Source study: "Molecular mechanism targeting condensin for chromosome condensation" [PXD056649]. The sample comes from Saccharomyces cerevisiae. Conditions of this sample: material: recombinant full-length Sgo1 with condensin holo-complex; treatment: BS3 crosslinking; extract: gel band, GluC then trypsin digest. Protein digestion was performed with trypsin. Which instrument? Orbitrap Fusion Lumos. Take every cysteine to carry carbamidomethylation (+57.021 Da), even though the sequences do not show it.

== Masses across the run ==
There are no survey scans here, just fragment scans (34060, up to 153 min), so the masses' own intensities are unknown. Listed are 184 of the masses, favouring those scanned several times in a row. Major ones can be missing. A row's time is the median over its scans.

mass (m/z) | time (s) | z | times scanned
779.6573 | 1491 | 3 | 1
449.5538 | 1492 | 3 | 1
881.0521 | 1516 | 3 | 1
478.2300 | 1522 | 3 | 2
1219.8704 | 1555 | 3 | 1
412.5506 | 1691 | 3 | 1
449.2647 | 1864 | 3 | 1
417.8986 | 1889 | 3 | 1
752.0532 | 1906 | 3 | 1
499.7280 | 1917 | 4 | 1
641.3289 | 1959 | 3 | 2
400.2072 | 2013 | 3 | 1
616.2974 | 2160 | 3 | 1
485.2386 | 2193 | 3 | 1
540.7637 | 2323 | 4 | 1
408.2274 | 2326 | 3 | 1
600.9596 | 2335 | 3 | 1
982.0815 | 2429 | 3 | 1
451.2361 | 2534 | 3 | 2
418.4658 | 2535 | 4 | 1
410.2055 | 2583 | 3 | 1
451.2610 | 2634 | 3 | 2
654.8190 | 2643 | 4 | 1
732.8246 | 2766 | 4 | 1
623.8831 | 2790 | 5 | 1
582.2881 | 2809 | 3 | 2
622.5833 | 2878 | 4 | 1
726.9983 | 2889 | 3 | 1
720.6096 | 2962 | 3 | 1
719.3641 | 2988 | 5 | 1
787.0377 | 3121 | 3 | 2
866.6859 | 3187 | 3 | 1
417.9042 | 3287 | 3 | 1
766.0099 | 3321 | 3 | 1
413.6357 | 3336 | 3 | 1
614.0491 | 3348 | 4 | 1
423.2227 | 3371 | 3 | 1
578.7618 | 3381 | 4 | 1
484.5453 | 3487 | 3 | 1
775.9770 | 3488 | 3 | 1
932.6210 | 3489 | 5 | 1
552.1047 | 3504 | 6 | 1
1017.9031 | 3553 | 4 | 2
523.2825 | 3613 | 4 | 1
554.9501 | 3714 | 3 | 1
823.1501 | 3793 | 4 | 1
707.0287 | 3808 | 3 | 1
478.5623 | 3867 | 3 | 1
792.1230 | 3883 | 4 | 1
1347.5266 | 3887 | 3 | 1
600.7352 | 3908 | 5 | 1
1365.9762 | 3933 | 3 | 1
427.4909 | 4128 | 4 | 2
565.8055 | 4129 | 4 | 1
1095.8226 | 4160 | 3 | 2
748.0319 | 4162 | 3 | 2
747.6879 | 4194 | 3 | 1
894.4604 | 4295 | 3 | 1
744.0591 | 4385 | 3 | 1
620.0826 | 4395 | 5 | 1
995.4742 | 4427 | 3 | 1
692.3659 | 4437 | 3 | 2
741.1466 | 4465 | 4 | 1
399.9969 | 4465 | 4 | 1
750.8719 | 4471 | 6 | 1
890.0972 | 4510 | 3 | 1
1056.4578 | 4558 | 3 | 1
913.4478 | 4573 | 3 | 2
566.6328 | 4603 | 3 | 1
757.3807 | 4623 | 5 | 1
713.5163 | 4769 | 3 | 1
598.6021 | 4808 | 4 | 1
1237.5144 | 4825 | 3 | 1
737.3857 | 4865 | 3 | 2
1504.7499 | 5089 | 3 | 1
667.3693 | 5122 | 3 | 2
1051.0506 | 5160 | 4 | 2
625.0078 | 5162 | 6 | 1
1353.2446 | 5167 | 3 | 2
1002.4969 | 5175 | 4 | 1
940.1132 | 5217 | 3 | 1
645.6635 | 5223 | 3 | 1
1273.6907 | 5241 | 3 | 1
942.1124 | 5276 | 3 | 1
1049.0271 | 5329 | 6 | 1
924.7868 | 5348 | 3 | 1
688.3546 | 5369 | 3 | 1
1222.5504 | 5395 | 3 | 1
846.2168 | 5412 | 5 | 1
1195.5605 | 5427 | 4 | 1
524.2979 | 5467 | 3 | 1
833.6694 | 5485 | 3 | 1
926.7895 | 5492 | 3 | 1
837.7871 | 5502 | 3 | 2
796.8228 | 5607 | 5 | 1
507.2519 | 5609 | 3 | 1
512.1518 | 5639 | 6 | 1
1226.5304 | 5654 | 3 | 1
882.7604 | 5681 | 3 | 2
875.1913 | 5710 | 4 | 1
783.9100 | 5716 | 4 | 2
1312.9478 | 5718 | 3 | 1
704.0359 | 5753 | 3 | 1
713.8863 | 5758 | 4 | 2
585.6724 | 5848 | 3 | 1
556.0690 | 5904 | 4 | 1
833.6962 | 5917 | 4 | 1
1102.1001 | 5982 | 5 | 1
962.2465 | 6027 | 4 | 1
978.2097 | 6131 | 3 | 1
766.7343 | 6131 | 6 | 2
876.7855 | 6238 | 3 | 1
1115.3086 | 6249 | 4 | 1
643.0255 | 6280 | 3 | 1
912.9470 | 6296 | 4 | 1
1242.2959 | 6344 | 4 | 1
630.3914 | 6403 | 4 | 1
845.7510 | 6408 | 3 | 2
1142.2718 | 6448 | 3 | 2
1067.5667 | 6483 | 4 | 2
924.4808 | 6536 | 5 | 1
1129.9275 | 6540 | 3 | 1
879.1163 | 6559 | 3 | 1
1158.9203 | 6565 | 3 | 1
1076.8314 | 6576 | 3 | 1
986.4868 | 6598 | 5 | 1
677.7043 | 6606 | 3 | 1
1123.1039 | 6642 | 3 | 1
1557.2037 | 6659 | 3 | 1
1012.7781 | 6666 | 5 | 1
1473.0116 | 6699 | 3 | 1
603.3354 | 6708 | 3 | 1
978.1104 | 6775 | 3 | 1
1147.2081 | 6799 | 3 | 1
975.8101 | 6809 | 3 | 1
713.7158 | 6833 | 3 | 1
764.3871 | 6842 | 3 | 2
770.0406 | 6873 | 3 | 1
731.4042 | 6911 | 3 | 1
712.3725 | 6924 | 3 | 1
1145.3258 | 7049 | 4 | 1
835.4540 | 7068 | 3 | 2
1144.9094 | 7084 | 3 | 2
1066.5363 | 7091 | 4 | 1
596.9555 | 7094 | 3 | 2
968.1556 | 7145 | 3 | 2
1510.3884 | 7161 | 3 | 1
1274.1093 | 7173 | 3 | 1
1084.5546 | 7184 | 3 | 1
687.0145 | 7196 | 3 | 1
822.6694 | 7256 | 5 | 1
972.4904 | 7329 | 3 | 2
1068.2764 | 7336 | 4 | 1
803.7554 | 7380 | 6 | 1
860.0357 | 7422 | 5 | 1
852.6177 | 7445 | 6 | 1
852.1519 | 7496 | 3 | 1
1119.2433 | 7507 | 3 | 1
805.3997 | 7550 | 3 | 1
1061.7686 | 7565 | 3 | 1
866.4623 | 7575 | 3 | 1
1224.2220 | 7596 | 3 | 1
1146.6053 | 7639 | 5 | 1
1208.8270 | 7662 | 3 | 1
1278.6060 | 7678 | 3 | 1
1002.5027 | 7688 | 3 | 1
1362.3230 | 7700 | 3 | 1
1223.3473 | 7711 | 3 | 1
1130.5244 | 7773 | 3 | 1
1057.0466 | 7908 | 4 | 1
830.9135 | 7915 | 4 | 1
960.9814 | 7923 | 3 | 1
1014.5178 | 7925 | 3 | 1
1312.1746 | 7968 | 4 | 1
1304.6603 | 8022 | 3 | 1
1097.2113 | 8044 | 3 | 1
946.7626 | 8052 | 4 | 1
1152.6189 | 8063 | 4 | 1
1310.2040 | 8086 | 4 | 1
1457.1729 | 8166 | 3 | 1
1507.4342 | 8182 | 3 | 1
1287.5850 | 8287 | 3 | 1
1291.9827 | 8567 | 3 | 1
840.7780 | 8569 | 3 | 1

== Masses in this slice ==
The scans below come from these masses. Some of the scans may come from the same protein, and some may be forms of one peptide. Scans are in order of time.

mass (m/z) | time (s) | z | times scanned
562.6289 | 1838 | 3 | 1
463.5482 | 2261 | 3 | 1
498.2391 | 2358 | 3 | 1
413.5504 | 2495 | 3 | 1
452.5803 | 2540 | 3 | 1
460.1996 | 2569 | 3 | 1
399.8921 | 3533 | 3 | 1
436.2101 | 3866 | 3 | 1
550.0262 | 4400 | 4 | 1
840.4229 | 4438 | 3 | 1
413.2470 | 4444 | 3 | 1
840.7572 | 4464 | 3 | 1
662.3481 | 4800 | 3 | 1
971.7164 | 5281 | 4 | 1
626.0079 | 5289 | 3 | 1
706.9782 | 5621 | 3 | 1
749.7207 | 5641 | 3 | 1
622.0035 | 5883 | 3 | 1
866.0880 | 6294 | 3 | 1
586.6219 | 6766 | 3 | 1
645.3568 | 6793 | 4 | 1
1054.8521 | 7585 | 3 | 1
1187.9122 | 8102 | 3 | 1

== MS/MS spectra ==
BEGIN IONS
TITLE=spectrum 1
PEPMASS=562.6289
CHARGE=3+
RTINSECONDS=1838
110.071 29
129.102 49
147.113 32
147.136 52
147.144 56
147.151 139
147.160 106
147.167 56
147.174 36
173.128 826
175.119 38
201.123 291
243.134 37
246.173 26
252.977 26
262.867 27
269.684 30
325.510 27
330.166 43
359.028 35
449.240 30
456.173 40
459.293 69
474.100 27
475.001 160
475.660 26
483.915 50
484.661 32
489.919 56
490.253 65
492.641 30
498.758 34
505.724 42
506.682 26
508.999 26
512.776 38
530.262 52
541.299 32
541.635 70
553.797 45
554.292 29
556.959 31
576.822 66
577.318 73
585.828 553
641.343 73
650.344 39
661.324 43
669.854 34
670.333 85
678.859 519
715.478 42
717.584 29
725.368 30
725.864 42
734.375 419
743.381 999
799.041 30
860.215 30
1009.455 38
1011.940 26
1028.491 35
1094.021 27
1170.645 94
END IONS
Candidate peptides:
1. SLEGEPENDKKPSKK - 99%
From: ATP-dependent RNA helicase DBP9 (DBP9, Q06218)
Fragment annotation: {"y1-H2O": 129.102, "y1": 147.113, "a2": 173.128, "b2": 201.123, "LE internal": 243.134, "b3": 330.166, "PEND internal": 456.173, "y4": 459.293, "y10-H2O++": 576.822, "y10-NH3++": 577.318, "y10++": 585.828, "y11-H2O++": 641.343, "y11++": 650.344, "y12-H2O++": 669.854, "y12++": 678.859, "y6": 715.478, "y13-H2O++": 734.375, "y13++": 743.381, "y10": 1170.645}

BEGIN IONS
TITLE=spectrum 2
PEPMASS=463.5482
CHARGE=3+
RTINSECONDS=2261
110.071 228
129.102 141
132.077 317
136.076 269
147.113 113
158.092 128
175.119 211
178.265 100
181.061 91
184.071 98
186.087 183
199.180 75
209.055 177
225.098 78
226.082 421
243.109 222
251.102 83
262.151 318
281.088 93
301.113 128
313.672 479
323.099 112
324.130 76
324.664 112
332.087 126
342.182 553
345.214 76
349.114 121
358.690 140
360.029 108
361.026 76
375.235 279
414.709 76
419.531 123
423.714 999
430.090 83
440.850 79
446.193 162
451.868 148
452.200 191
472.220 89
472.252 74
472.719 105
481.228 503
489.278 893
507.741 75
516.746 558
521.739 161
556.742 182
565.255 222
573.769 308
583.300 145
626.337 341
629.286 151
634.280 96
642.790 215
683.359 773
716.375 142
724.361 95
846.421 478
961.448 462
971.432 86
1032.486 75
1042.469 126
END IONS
Candidate peptides:
1. NQNADYGHNISR - 99%
From: Adenylate cyclase (CYR1, P08678)
Fragment annotation: {"imm. H": 110.071, "imm. Y": 136.076, "y1-NH3": 158.092, "y1": 175.119, "NA internal": 186.087, "b2-H2O": 225.098, "b2-NH3": 226.082, "b2": 243.109, "y2": 262.151, "NAD internal": 301.113, "y5++": 313.672, "y6++": 342.182, "y3": 375.235, "y7-H2O++": 414.709, "y7++": 423.714, "y8-H2O++": 472.220, "y4-NH3": 472.252, "y8-NH3++": 472.719, "y8++": 481.228, "y4": 489.278, "y9-H2O++": 507.741, "y9++": 516.746, "y10-NH3++": 565.255, "y10++": 573.769, "y5": 626.337, "y11-NH3++": 629.286, "y6": 683.359, "y7": 846.421, "y8": 961.448, "y9": 1032.486}

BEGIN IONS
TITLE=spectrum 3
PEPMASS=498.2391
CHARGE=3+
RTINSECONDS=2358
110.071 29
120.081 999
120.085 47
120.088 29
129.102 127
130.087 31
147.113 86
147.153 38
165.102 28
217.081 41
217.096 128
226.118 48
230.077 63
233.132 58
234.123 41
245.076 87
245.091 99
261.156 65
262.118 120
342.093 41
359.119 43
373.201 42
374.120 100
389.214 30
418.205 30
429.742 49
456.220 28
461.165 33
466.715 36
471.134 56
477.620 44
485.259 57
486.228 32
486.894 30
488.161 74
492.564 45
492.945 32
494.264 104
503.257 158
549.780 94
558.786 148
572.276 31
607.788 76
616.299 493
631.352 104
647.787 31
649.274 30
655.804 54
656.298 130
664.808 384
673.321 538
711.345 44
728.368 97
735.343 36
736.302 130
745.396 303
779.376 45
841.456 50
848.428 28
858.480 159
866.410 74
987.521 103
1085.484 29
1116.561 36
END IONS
Candidate peptides:
1. FNDEEINKNQNK - 99%
From: ATP-dependent RNA helicase DBP9 (DBP9, Q06218)
Fragment annotation: {"imm. F": 120.081, "y1-H2O": 129.102, "y1-NH3": 130.087, "y1": 147.113, "DE-CO internal": 217.081, "ND internal": 230.077, "a2": 234.123, "DE internal": 245.076, "b2-NH3": 245.091, "y2": 261.156, "b2": 262.118, "NDE internal": 359.119, "y6++": 373.201, "DEE internal": 374.120, "y3": 389.214, "y7++": 429.742, "y8-H2O++": 485.259, "y4-NH3": 486.228, "NDEE internal": 488.161, "p-NH3+++": 492.564, "y8++": 494.264, "y4": 503.257, "y9-H2O++": 549.780, "y9++": 558.786, "y10-NH3++": 607.788, "y10++": 616.299, "y5": 631.352, "y11++": 673.321, "y6-NH3": 728.368, "y6": 745.396, "y7-NH3": 841.456, "y7": 858.480, "y8": 987.521, "y9": 1116.561}

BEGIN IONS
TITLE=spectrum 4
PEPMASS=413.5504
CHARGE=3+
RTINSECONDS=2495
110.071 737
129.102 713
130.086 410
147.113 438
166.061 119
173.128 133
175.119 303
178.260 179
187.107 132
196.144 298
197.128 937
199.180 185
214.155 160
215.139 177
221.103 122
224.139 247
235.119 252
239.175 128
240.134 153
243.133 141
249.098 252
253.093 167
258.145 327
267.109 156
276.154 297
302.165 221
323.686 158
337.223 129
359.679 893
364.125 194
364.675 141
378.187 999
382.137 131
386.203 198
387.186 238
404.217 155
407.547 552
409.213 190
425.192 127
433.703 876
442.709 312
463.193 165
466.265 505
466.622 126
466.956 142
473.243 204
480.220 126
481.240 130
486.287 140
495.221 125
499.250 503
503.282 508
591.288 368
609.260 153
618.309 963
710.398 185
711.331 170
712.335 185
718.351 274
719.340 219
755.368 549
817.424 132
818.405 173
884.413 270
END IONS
Candidate peptides:
1. QLIEHDVQEK - 99%
From: Protein SBE2 (SBE2, P42223)
Fragment annotation: {"imm. H": 110.071, "y1-H2O": 129.102, "y1-NH3": 130.086, "y1": 147.113, "a2": 214.155, "IE-CO internal": 215.139, "b2-H2O": 224.139, "IE internal": 243.133, "EH-H2O internal": 249.098, "HD internal": 253.093, "y2-H2O": 258.145, "EH internal": 267.109, "y2": 276.154, "b5-H2O++": 302.165, "b3-H2O": 337.223, "b6-H2O++": 359.679, "EHD-H2O internal": 364.125, "y6++": 378.187, "EHD internal": 382.137, "y3-H2O": 386.203, "y3-NH3": 387.186, "y3": 404.217, "p-H2O+++": 407.547, "b7-H2O++": 409.213, "y7-H2O++": 433.703, "y7++": 442.709, "b4-H2O": 466.265, "b8-H2O++": 473.243, "HDVQ internal": 480.220, "IEHD internal": 495.221, "y8++": 499.250, "y4": 503.282, "y5": 618.309, "b6-H2O": 718.351, "b6-NH3": 719.340, "y6": 755.368, "b7-H2O": 817.424, "b7-NH3": 818.405, "y7": 884.413}

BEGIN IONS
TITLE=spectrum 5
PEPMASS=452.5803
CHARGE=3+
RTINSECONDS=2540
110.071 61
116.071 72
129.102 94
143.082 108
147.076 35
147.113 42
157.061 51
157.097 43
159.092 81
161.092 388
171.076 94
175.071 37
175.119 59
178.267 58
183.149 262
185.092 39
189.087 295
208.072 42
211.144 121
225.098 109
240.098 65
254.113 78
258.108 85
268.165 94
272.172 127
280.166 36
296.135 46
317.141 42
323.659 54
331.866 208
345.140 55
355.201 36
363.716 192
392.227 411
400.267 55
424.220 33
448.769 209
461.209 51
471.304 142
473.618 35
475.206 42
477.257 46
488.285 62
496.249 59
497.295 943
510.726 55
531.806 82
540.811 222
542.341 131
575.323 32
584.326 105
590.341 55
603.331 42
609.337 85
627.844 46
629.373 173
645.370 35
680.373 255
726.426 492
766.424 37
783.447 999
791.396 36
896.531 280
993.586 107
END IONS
Candidate peptides:
1. TSSSPLGPSAAKPR - 99%
From: Protein WHI4 (WHI4, Q07655)
Fragment annotation: {"AA internal": 143.082, "SS-CO internal": 147.076, "SS-H2O internal": 157.061, "SP-CO internal": 157.097, "a2": 161.092, "b2-H2O": 171.076, "SS internal": 175.071, "y1": 175.119, "PL-CO internal": 183.149, "SP internal": 185.092, "b2": 189.087, "PL internal": 211.144, "b3-H2O": 258.108, "PLG internal": 268.165, "y2": 272.172, "b4-H2O": 345.140, "y7-NH3++": 355.201, "y7++": 363.716, "y8++": 392.227, "y3": 400.267, "y9++": 448.769, "y4": 471.304, "y10-H2O++": 488.285, "y10++": 497.295, "y11-H2O++": 531.806, "y11++": 540.811, "y5": 542.341, "y12-H2O++": 575.323, "y12++": 584.326, "y13++": 627.844, "y6": 629.373, "y7": 726.426, "y8-NH3": 766.424, "y8": 783.447, "y9": 896.531, "y10": 993.586}

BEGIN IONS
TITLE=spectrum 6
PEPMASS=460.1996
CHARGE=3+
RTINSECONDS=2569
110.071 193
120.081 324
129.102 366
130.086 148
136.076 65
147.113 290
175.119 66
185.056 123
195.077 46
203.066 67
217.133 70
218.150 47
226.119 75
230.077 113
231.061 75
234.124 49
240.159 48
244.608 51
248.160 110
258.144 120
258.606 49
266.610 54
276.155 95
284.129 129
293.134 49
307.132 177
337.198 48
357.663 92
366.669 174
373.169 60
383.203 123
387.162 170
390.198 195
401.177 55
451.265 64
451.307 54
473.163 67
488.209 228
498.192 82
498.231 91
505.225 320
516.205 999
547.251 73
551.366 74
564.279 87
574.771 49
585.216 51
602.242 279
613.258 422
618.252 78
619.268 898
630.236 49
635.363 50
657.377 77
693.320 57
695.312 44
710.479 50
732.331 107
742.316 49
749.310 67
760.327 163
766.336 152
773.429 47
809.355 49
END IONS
Candidate peptides:
1. DDREPFNDNEK - 99%
From: Protein WHI4 (WHI4, Q07655)
Fragment annotation: {"imm. F": 120.081, "y1-H2O": 129.102, "y1-NH3": 130.086, "y1": 147.113, "a2": 203.066, "ND internal": 230.077, "b2": 231.061, "y2-H2O": 258.144, "b4++": 258.606, "y2": 276.155, "b5++": 307.132, "y3-NH3": 373.169, "REP internal": 383.203, "b3": 387.162, "y3": 390.198, "DRE internal": 401.177, "NDNE internal": 473.163, "y8-NH3++": 488.209, "b4-H2O": 498.192, "DREP internal": 498.231, "y4": 505.225, "b4": 516.205, "y9++": 574.771, "y5-NH3": 602.242, "b5": 613.258, "y5": 619.268, "a6": 732.331, "b6-H2O": 742.316, "y6-NH3": 749.310, "b6": 760.327, "y6": 766.336}

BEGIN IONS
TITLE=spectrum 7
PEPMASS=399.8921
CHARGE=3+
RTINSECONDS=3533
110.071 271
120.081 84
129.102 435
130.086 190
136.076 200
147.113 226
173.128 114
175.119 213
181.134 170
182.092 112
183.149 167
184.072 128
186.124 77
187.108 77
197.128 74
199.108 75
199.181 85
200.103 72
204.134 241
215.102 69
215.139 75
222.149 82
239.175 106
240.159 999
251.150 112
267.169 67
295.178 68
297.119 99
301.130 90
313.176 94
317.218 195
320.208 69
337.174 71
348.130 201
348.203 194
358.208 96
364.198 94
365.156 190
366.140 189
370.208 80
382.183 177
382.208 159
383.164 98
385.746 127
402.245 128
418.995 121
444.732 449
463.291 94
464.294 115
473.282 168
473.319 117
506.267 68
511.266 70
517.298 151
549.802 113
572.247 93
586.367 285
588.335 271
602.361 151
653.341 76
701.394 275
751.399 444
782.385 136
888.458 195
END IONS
Candidate peptides:
1. VPLHYAAELGK - 99%
From: Phosphate system positive regulatory protein PHO81 (PHO81, P17442)
Fragment annotation: {"imm. H": 110.071, "y1-H2O": 129.102, "y1-NH3": 130.086, "imm. Y": 136.076, "y1": 147.113, "y2-H2O": 186.124, "y2-NH3": 187.108, "b2": 197.128, "y2": 204.134, "y3": 317.218, "PLH internal": 348.203, "y8++": 444.732, "PLHY internal": 511.266, "y5": 517.298, "y10++": 549.802, "y6": 588.335, "PLHYAA internal": 653.341, "y7": 751.399, "y8": 888.458}

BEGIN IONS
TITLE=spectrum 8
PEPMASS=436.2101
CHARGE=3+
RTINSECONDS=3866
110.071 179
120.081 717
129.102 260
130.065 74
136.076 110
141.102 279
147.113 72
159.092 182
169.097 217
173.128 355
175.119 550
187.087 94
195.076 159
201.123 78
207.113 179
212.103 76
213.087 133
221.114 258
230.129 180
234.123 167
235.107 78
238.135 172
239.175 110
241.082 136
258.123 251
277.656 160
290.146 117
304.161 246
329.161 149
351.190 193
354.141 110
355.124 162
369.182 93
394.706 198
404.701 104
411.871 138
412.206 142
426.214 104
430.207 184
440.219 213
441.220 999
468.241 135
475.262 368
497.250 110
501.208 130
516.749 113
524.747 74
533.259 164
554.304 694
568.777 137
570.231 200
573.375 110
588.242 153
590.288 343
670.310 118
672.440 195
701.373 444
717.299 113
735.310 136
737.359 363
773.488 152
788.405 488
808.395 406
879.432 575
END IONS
Candidate peptides:
1. QENFSFLHER - 99%
From: Inositol diphosphatase SIW14 (SIW14, P53965)
Fragment annotation: {"imm. H": 110.071, "imm. F": 120.081, "y1": 175.119, "FS-CO internal": 207.113, "y3++": 221.114, "FS internal": 235.107, "b2-NH3": 241.082, "y4++": 277.656, "y2": 304.161, "y5++": 351.190, "b3-H2O": 354.141, "b3-NH3": 355.124, "y6++": 394.706, "p-H2O+++": 430.207, "y3": 441.220, "y7++": 468.241, "b4-H2O": 501.208, "y8-NH3++": 516.749, "y4": 554.304, "b5-H2O": 588.242, "y5": 701.373, "b6-H2O": 735.310, "y6": 788.405}

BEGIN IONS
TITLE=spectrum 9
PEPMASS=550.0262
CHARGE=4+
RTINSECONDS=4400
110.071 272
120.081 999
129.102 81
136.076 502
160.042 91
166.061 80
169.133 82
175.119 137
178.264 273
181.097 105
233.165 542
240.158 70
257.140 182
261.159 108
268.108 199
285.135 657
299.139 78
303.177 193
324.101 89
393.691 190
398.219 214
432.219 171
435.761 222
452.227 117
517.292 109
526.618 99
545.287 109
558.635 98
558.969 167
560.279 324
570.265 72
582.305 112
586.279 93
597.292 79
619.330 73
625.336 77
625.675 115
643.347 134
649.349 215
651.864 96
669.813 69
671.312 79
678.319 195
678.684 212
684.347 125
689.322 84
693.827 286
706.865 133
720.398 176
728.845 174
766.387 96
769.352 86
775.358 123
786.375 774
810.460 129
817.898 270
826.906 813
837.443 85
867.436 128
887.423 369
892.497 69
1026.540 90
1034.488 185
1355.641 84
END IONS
Candidate peptides:
1. FLFHPVTPSHFTPEQEQR - 99%
From: Adenylate cyclase (CYR1, P08678)
Fragment annotation: {"imm. H": 110.071, "imm. F": 120.081, "y1": 175.119, "a2": 233.165, "FH-CO internal": 257.140, "b2": 261.159, "FH internal": 285.135, "y2": 303.177, "y6++": 393.691, "LFH internal": 398.219, "y3": 432.219, "a4": 517.292, "b4": 545.287, "y4": 560.279, "PSHFT internal": 570.265, "b10++": 582.305, "y9++": 586.279, "y15+++": 597.292, "y11-NH3++": 669.813, "y5-H2O": 671.312, "y11++": 678.319, "y5": 689.322, "y12++": 728.845, "y6-NH3": 769.352, "y6": 786.375, "y14-H2O++": 817.898, "y14++": 826.906, "y7": 887.423, "b9": 1026.540, "y8": 1034.488, "y11": 1355.641}

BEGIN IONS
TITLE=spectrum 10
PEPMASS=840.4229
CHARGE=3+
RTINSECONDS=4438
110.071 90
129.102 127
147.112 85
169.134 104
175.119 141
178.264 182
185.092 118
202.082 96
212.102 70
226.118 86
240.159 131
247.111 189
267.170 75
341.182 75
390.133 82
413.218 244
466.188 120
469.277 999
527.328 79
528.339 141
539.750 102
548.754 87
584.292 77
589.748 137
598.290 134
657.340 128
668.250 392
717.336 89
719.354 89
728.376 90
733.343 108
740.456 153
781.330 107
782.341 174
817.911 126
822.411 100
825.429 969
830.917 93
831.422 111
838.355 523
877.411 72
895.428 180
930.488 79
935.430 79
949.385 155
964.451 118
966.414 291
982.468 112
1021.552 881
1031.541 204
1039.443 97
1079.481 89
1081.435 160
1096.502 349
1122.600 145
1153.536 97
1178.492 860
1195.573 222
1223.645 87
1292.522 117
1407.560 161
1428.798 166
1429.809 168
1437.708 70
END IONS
Candidate peptides:
1. NSISQHDLSNVTTTPVPAGMPPQK - 99%
From: Protein WHI4 (WHI4, Q07655)
Fragment annotation: {"imm. H": 110.071, "y1-H2O": 129.102, "y1": 147.112, "b2": 202.082, "PQ internal": 226.118, "y8++": 413.218, "y4": 469.277, "b10-H2O++": 539.750, "b10++": 548.754, "b11++": 598.290, "y6": 657.340, "y7": 728.376, "b7": 782.341, "y8": 825.429, "b8-H2O": 877.411, "b8": 895.428, "b9-H2O": 964.451, "b9": 982.468, "y10": 1021.552, "b10-NH3": 1079.481, "b10": 1096.502, "y11": 1122.600, "b11": 1195.573, "y12": 1223.645}

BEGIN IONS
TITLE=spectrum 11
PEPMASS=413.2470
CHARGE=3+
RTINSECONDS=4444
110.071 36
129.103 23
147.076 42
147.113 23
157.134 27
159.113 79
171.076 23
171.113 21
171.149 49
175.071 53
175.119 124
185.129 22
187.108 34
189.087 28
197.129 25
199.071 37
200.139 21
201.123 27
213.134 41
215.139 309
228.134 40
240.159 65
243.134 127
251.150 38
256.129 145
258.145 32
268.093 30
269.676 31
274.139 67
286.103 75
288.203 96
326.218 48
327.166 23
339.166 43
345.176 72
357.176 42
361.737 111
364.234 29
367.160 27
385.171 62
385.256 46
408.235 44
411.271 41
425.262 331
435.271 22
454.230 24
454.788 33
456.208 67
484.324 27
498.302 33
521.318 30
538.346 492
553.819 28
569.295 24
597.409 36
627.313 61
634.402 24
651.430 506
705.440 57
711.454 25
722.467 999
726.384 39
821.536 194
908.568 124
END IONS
Candidate peptides:
1. IESSVALLHLR - 99%
From: Adenylate cyclase (CYR1, P08678)
Fragment annotation: {"imm. H": 110.071, "SS-CO internal": 147.076, "AL-CO internal": 157.134, "SV-CO internal": 159.113, "VA internal": 171.113, "SS internal": 175.071, "y1": 175.119, "AL internal": 185.129, "SV internal": 187.108, "y3++": 213.134, "a2": 215.139, "b2": 243.134, "LH internal": 251.150, "SSV-H2O internal": 256.129, "SVA internal": 258.145, "y4++": 269.676, "SSV internal": 274.139, "y2": 288.203, "y5++": 326.218, "SSVA internal": 345.176, "y6++": 361.737, "LLH internal": 364.234, "y3-NH3": 408.235, "y7++": 411.271, "y3": 425.262, "ALLH internal": 435.271, "y8++": 454.788, "y9++": 498.302, "y4-NH3": 521.318, "y4": 538.346, "y10-H2O++": 553.819, "b6-H2O": 569.295, "y5-NH3": 634.402, "y5": 651.430, "y6-NH3": 705.440, "y6": 722.467, "y7": 821.536, "y8": 908.568}

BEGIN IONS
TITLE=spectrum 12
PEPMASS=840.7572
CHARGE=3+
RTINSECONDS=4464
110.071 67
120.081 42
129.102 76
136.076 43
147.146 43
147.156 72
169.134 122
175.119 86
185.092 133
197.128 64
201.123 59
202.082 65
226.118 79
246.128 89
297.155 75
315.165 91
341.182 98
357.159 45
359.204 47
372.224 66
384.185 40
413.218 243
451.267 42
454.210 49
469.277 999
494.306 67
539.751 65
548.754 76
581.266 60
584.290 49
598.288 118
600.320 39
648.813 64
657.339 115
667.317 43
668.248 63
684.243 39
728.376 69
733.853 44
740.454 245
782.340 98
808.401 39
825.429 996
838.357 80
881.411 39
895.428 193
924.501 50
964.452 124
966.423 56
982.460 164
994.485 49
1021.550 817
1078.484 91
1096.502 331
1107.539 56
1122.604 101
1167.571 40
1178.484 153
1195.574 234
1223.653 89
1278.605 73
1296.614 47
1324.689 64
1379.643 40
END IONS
Candidate peptides:
1. NSISQHDLSNVTTTPVPAGMPPQK isolated at M+1 - 99%
From: Protein WHI4 (WHI4, Q07655)
Fragment annotation: {"imm. H": 110.071, "y1-H2O": 129.102, "PV-CO internal": 169.134, "PV internal": 197.128, "SI internal": 201.123, "b2": 202.082, "PQ internal": 226.118, "b3-H2O": 297.155, "b3": 315.165, "PAGM internal": 357.159, "y3": 372.224, "b4-H2O": 384.185, "y8++": 413.218, "y4-H2O": 451.267, "MPPQ internal": 454.210, "y4": 469.277, "b10-H2O++": 539.751, "b10++": 548.754, "b11++": 598.288, "y5": 600.320, "b12++": 648.813, "y6": 657.339, "b6": 667.317, "y7": 728.376, "b7": 782.340, "y8-NH3": 808.401, "y8": 825.429, "b8": 895.428, "y9": 924.501, "b9-H2O": 964.452, "b9": 982.460, "y10": 1021.550, "b10-H2O": 1078.484, "b10": 1096.502, "y11": 1122.604, "a11": 1167.571, "b11": 1195.574, "y12": 1223.653, "b12-H2O": 1278.605, "b12": 1296.614, "y13": 1324.689, "b13-H2O": 1379.643}

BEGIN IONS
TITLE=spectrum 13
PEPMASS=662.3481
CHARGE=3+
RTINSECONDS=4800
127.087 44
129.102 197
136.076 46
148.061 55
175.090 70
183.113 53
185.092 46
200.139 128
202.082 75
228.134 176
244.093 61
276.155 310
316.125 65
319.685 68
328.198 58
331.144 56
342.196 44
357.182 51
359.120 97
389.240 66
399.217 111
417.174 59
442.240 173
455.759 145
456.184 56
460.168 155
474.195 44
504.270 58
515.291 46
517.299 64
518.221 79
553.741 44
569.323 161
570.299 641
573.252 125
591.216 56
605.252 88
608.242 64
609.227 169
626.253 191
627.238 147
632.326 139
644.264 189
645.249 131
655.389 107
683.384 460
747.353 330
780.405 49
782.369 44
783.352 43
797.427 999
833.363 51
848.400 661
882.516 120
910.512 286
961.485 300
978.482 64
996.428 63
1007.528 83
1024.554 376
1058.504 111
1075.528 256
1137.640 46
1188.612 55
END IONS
Candidate peptides: no confident match

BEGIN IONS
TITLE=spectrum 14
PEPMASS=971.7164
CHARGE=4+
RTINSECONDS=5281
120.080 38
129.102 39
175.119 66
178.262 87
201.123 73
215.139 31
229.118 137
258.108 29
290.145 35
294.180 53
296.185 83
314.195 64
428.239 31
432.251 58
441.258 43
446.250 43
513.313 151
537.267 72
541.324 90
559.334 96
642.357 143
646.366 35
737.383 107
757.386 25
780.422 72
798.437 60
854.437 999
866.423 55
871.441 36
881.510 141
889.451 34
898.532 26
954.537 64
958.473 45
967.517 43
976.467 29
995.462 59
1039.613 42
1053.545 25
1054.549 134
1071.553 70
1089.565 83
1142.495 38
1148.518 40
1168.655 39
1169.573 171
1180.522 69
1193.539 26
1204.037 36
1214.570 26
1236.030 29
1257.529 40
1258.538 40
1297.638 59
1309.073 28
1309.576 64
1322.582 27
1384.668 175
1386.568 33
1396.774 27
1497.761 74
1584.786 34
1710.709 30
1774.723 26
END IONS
Candidate peptides: none found

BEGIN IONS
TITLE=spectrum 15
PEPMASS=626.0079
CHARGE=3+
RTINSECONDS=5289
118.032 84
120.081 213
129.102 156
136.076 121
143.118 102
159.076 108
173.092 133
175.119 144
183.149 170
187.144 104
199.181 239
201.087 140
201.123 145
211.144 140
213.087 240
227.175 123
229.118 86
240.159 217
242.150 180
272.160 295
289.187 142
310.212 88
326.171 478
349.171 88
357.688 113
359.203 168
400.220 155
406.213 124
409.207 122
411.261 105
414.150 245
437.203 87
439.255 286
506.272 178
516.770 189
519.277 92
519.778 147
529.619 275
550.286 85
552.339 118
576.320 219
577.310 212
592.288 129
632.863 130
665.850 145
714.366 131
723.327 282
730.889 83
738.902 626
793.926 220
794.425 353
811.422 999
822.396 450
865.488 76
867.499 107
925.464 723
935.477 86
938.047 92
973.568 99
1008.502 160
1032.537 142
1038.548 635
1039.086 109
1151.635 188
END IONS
Candidate peptides:
1. TGIQPDIIINPHAFPSR - 99%
From: DNA-directed RNA polymerase I subunit RPA135 (RPA135, P22138)
Fragment annotation: {"imm. F": 120.081, "b2": 159.076, "y1": 175.119, "II-CO internal": 199.181, "DI-CO internal": 201.123, "PD internal": 213.087, "II internal": 227.175, "DI internal": 229.118, "IQ internal": 242.150, "b3": 272.160, "PDI internal": 326.171, "y6-NH3++": 349.171, "y6++": 357.688, "y3": 359.203, "b4": 400.220, "y7++": 406.213, "PDII internal": 439.255, "y4": 506.272, "y9++": 519.778, "PDIII internal": 552.339, "y10++": 576.320, "y5": 577.310, "y11++": 632.863, "y6": 714.366, "y13++": 738.902, "y14-H2O++": 793.926, "y14-NH3++": 794.425, "y7": 811.422, "y8": 925.464, "y9": 1038.548, "y10": 1151.635}

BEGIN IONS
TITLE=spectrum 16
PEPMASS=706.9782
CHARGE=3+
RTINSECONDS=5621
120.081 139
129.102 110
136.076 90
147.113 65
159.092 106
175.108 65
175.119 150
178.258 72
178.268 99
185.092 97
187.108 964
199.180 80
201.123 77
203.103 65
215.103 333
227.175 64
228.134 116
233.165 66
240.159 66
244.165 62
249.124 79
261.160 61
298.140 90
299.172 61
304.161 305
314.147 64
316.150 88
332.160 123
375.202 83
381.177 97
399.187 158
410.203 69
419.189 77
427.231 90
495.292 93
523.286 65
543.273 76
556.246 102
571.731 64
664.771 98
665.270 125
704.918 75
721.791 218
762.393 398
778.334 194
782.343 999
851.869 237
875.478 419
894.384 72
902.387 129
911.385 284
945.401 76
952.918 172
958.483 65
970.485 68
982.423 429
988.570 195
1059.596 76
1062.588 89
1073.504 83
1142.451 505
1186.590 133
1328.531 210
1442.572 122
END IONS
Candidate peptides:
1. DVTTFLNWCAEPEHDER - 99%
From: Cytochrome c1, heme protein, mitochondrial (CYT1, P07143)
Fragment annotation: {"imm. F": 120.081, "imm. W": 159.092, "TT-CO internal": 175.108, "y1": 175.119, "TT-H2O internal": 185.092, "a2": 187.108, "VT internal": 201.123, "TT internal": 203.103, "b2": 215.103, "LN internal": 228.134, "FL-CO internal": 233.165, "TF internal": 249.124, "FL internal": 261.160, "b3-H2O": 298.140, "y2": 304.161, "b3": 316.150, "FLN internal": 375.202, "b4-H2O": 399.187, "y3": 419.189, "y4": 556.246, "y9++": 571.731, "y10++": 664.771, "y10++ M+1": 665.270, "y11++": 721.791, "y12++": 778.334, "y6": 782.343, "y13++": 851.869, "y14++": 902.387, "y7": 911.385, "y15++": 952.918, "y8": 982.423, "y9": 1142.451, "y10": 1328.531, "y11": 1442.572}

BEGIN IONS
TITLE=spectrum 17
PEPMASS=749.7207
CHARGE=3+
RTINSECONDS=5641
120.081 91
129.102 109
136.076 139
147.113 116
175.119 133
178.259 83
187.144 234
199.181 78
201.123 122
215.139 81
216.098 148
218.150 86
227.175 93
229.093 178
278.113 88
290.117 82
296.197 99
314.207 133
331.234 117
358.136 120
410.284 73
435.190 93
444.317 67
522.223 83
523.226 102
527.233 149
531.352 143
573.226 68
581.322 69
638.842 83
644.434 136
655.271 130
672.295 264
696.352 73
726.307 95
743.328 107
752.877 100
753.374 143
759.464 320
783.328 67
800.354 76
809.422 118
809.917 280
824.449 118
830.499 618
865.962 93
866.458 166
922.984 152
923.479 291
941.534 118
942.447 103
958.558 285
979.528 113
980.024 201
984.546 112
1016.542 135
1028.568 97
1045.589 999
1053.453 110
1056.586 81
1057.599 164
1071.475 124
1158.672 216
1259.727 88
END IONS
Candidate peptides:
1. NNETNVAGSTTISQADLSLLAK - 99%
From: Protein WHI4 (WHI4, Q07655)
Fragment annotation: {"y1-H2O": 129.102, "y1": 147.113, "TI-CO internal": 187.144, "LL-CO internal": 199.181, "y2-NH3": 201.123, "TI internal": 215.139, "TN internal": 216.098, "y2": 218.150, "LL internal": 227.175, "b2": 229.093, "y3-NH3": 314.207, "y3": 331.234, "b3": 358.136, "y4": 444.317, "y5": 531.352, "b5": 573.226, "y6": 644.434, "b6-NH3": 655.271, "b6": 672.295, "b7-NH3": 726.307, "b7": 743.328, "y7": 759.464, "b8-NH3": 783.328, "b8": 800.354, "y8": 830.499, "y9-NH3": 941.534, "y9": 958.558, "y10-NH3": 1028.568, "y10": 1045.589, "b11-H2O": 1071.475, "y11": 1158.672, "y12": 1259.727}

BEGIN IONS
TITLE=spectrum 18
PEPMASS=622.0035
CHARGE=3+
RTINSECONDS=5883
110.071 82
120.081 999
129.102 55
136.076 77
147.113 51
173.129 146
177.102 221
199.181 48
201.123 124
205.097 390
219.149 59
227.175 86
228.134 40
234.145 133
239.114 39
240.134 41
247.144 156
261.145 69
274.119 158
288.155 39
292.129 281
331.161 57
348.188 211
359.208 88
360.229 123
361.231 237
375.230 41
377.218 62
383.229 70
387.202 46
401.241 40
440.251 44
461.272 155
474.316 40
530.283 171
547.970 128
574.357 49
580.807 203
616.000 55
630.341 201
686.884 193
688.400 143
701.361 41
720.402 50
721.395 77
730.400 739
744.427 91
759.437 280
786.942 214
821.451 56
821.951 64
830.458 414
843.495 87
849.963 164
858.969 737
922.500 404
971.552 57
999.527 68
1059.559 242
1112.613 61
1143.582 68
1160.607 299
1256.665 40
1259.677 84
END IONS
Candidate peptides:
1. FGSLSLVTHYANILNSK - 99%
From: Protein WHI4 (WHI4, Q07655)
Fragment annotation: {"imm. H": 110.071, "imm. F": 120.081, "y1-H2O": 129.102, "imm. Y": 136.076, "y1": 147.113, "SL-CO internal": 173.129, "a2": 177.102, "IL-CO internal": 199.181, "SL internal": 201.123, "b2": 205.097, "IL internal": 227.175, "NI internal": 228.134, "y2": 234.145, "TH internal": 239.114, "b3-H2O": 274.119, "SLS internal": 288.155, "b3": 292.129, "y3-NH3": 331.161, "y3": 348.188, "b4-H2O": 387.202, "SLSL internal": 401.241, "y4": 461.272, "y9++": 530.283, "y5": 574.357, "y10++": 580.807, "p-H2O+++": 616.000, "y11++": 630.341, "y12++": 686.884, "y6": 688.400, "y13-H2O++": 721.395, "y13++": 730.400, "y7": 759.437, "y14++": 786.942, "y15-H2O++": 821.451, "y15-NH3++": 821.951, "y15++": 830.458, "y16-H2O++": 849.963, "y16++": 858.969, "y8": 922.500, "y9": 1059.559, "y10-NH3": 1143.582, "y10": 1160.607, "y11": 1259.677}

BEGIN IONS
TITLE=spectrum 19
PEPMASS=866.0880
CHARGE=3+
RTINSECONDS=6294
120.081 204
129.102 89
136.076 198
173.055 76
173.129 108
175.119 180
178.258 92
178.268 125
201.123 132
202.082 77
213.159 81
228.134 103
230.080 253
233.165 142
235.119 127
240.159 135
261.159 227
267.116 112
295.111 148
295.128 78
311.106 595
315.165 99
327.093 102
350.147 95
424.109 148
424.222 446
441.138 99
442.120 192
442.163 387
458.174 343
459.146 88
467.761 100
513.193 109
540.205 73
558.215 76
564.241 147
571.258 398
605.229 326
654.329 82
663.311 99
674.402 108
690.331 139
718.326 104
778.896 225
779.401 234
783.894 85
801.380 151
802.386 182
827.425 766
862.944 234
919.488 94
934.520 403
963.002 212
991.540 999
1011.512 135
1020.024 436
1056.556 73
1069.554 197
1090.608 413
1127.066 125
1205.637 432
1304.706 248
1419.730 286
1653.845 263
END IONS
Candidate peptides:
1. GN[Deamidated]GNDVNSLAPHDVDVGPYCLLLR - 98%
From: Protein WHI4 (WHI4, Q07655)
Fragment annotation: {"imm. Y": 136.076, "b2": 173.055, "SL-CO internal": 173.129, "y1": 175.119, "SL internal": 201.123, "a3": 202.082, "b3": 230.080, "PH internal": 235.119, "NSL internal": 315.165, "b4-NH3": 327.093, "PHD internal": 350.147, "b5-H2O": 441.138, "b5-NH3": 442.120, "b5": 459.146, "y7++": 467.761, "b6-H2O": 540.205, "b6": 558.215, "PHDVD internal": 564.241, "PHDVDV internal": 663.311, "y5": 674.402, "y13++": 778.896, "y13++ M+1": 779.401, "y14++": 827.425, "y15++": 862.944, "y16++": 919.488, "y7": 934.520, "y17++": 963.002, "y8": 991.540, "y18-NH3++": 1011.512, "y18++": 1020.024, "y19++": 1069.554, "y9": 1090.608, "y20++": 1127.066, "y10": 1205.637, "y11": 1304.706, "y12": 1419.730, "y14": 1653.845}

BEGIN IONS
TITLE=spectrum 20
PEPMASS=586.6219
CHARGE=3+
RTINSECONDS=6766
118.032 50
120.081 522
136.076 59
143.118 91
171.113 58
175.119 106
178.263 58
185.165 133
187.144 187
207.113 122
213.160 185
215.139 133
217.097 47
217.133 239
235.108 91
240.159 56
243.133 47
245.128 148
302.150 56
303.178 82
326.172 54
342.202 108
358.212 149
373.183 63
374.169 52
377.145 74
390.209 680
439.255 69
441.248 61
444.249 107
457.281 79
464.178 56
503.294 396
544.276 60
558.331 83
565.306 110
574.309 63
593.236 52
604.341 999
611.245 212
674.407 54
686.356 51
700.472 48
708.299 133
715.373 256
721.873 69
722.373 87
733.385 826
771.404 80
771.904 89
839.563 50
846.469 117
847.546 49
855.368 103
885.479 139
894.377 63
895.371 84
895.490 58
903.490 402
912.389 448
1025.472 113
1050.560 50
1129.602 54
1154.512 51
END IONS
Candidate peptides:
1. FSFNDPFGLETISQR - 99%
From: Protein WHI4 (WHI4, Q07655)
Fragment annotation: {"imm. F": 120.081, "GL-CO internal": 143.118, "GL internal": 171.113, "y1": 175.119, "TI-CO internal": 187.144, "a2": 207.113, "TI internal": 215.139, "b2-H2O": 217.097, "PF-CO internal": 217.133, "b2": 235.108, "LE internal": 243.133, "PF internal": 245.128, "PFG internal": 302.150, "y2": 303.178, "y3-NH3": 373.183, "FND internal": 377.145, "y3": 390.209, "SFND internal": 464.178, "y4": 503.294, "PFGLE internal": 544.276, "y10-H2O++": 565.306, "y10++": 574.309, "b5-H2O": 593.236, "y5": 604.341, "b5": 611.245, "b6": 708.299, "y6-H2O": 715.373, "y6": 733.385, "y7": 846.469, "b7": 855.368, "y8-H2O": 885.479, "b8-H2O": 894.377, "b8-NH3": 895.371, "y8": 903.490, "b8": 912.389, "b9": 1025.472, "y9": 1050.560, "y10-H2O": 1129.602, "b10": 1154.512}

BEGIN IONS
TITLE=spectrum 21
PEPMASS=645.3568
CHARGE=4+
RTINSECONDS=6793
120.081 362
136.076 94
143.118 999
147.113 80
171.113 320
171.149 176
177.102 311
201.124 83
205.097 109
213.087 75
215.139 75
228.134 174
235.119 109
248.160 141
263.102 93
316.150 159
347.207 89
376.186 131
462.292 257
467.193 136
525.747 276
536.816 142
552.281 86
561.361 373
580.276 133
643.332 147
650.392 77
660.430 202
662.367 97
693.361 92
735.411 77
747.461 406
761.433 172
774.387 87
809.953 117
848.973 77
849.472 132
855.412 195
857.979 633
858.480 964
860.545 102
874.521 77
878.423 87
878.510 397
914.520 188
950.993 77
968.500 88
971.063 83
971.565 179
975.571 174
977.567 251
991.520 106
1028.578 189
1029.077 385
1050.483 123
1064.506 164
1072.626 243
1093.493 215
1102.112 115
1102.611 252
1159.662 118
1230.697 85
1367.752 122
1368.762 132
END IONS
Candidate peptides:
1. AVGFFDLLPHIHASPDISVVTLTK isolated at M+1 - 99%
From: Adenylate cyclase (CYR1, P08678)
Fragment annotation: {"imm. F": 120.081, "a2": 143.118, "y1": 147.113, "b2": 171.113, "GF-CO internal": 177.102, "IS internal": 201.124, "GF internal": 205.097, "PD internal": 213.087, "TL internal": 215.139, "b3": 228.134, "PH internal": 235.119, "y2": 248.160, "FD internal": 263.102, "DIS internal": 316.150, "FDL internal": 376.186, "y4": 462.292, "GFFD internal": 467.193, "y10++": 536.816, "y5": 561.361, "PHIHAS internal": 643.332, "y6": 660.430, "y7": 747.461, "y16-H2O++": 848.973, "y16-NH3++": 849.472, "y16++": 857.979, "y16++ M+1": 858.480, "y8": 860.545, "y17++": 914.520, "y18++": 971.063, "y18++ M+1": 971.565, "y9": 975.571, "y19++": 1028.578, "y19++ M+1": 1029.077, "y10": 1072.626, "y20++": 1102.112, "y20++ M+1": 1102.611, "y11": 1159.662, "y12": 1230.697, "y13": 1367.752, "y13 M+1": 1368.762}

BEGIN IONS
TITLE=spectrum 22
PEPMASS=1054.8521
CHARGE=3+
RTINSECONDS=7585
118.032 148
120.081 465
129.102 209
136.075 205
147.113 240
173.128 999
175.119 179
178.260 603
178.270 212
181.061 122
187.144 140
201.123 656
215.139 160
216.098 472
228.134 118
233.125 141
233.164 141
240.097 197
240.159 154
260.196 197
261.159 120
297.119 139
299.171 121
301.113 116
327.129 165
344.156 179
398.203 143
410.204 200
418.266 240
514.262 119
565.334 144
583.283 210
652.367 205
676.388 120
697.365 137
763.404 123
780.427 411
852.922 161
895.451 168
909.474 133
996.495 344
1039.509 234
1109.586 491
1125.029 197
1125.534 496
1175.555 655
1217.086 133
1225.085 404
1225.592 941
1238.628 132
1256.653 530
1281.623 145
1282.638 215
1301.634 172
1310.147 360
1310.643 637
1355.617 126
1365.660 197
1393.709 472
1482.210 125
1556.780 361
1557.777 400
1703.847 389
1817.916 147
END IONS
Candidate peptides:
1. SISQQGLVTGDEMLFYHFLTDQSFGTLK - 99%
From: Protein SBE2 (SBE2, P42223)
Fragment annotation: {"imm. F": 120.081, "y1-H2O": 129.102, "imm. Y": 136.075, "y1": 147.113, "a2": 173.128, "LT-CO internal": 187.144, "b2": 201.123, "LT internal": 215.139, "SQ internal": 216.098, "LF-CO internal": 233.164, "y2": 260.196, "LF internal": 261.159, "QGL internal": 299.171, "SQQ internal": 344.156, "b4-H2O": 398.203, "y4": 418.266, "y5": 565.334, "b6-H2O": 583.283, "y6": 652.367, "y12++": 697.365, "y7-NH3": 763.404, "y7": 780.427, "y8": 895.451, "y9": 996.495, "y10": 1109.586, "y19++": 1125.029, "b20-H2O++": 1125.534, "y20++": 1175.555, "y21++": 1225.085, "y21++ M+1": 1225.592, "y11-H2O": 1238.628, "y11": 1256.653, "y22++": 1281.623, "y23-NH3++": 1301.634, "y23++": 1310.147, "y23++ M+1": 1310.643, "y24-NH3++": 1365.660, "y12": 1393.709, "y13": 1556.780, "y13 M+1": 1557.777, "y14": 1703.847}

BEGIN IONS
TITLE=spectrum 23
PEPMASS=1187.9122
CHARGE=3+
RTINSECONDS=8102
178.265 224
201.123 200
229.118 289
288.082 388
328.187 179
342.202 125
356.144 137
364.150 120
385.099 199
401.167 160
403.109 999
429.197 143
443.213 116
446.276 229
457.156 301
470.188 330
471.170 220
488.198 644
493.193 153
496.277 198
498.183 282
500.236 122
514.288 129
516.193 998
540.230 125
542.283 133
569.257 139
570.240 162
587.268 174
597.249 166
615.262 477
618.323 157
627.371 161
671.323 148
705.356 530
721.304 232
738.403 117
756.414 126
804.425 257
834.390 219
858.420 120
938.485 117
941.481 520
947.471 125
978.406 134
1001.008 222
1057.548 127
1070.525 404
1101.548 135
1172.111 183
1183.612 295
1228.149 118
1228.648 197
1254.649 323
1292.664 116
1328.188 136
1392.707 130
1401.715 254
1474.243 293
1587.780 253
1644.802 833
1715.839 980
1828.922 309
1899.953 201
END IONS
Candidate peptides:
1. DGDDLVYEAEIDLLTAIAGGEFALEHVSGDWLK - 99%
From: Mitochondrial protein import protein MAS5 (YDJ1, P25491)
Fragment annotation: {"DL-CO internal": 201.123, "DL internal": 229.118, "b3": 288.082, "DLV internal": 328.187, "IDL internal": 342.202, "YEA internal": 364.150, "b4-H2O": 385.099, "GDDL internal": 401.167, "b4": 403.109, "AEID internal": 429.197, "DDLV internal": 443.213, "y3": 446.276, "a5": 488.198, "YEAE internal": 493.193, "b5-H2O": 498.183, "b5": 516.193, "a6": 587.268, "b6-H2O": 597.249, "b6": 615.262, "y5": 618.323, "y6": 705.356, "y7": 804.425, "y16++": 858.420, "y8": 941.481, "b9": 978.406, "y19++": 1001.008, "y20++": 1057.548, "y9": 1070.525, "y10": 1183.612, "y23++": 1228.149, "y23++ M+1": 1228.648, "y11": 1254.649, "y24++": 1292.664, "y25++": 1328.188, "y26++": 1392.707, "y12": 1401.715, "y27++": 1474.243, "y14": 1587.780, "y15": 1644.802, "y16": 1715.839, "y17": 1828.922, "y18": 1899.953}

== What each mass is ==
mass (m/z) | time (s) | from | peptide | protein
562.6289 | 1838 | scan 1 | SLEGEPENDKKPSKK | DBP9
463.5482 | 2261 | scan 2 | NQNADYGHNISR | CYR1
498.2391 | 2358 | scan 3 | FNDEEINKNQNK | DBP9
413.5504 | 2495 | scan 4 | QLIEHDVQEK | SBE2
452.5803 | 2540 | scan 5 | TSSSPLGPSAAKPR | WHI4
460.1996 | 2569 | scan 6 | DDREPFNDNEK | WHI4
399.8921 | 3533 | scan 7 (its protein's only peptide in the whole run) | VPLHYAAELGK | PHO81 (rests on one peptide)
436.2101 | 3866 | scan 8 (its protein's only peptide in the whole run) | QENFSFLHER | SIW14 (rests on one peptide)
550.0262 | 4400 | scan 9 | FLFHPVTPSHFTPEQEQR | CYR1
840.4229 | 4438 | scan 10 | NSISQHDLSNVTTTPVPAGMPPQK | WHI4
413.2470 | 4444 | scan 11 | IESSVALLHLR | CYR1
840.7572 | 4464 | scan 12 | NSISQHDLSNVTTTPVPAGMPPQK isolated at M+1 | WHI4
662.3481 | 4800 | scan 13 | unknown | -
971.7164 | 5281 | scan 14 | unknown | -
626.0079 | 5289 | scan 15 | TGIQPDIIINPHAFPSR | RPA135
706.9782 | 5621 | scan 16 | DVTTFLNWCAEPEHDER | CYT1
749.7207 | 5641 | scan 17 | NNETNVAGSTTISQADLSLLAK | WHI4
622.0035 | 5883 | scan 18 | FGSLSLVTHYANILNSK | WHI4
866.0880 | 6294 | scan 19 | GN[Deamidated]GNDVNSLAPHDVDVGPYCLLLR | WHI4
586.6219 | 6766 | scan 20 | FSFNDPFGLETISQR | WHI4
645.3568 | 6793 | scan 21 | AVGFFDLLPHIHASPDISVVTLTK isolated at M+1 | CYR1
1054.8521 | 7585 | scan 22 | SISQQGLVTGDEMLFYHFLTDQSFGTLK | SBE2
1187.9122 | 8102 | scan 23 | DGDDLVYEAEIDLLTAIAGGEFALEHVSGDWLK | YDJ1

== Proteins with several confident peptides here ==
- Scans 1 and 3: 2 peptides of ATP-dependent RNA helicase DBP9 (DBP9, Q06218). These scans cover residues 235-246 and 356-370 of its 594 residues.
- Scans 2, 9, 11 and 21: 4 peptides of Adenylate cyclase (CYR1, P08678). These scans cover residues 771-788, 1396-1407, 1542-1565 and 1976-1986 of its 2026 residues.
- Scans 4 and 22: 2 peptides of Protein SBE2 (SBE2, P42223). These scans cover residues 632-641 and 664-691 of its 864 residues.
- Scans 5, 6, 10, 12, 17, 18, 19 and 20: 7 peptides of Protein WHI4 (WHI4, Q07655). These scans cover residues 83-106, 135-145, 151-167, 233-246, 257-271, 280-303 and 497-518 of its 649 residues.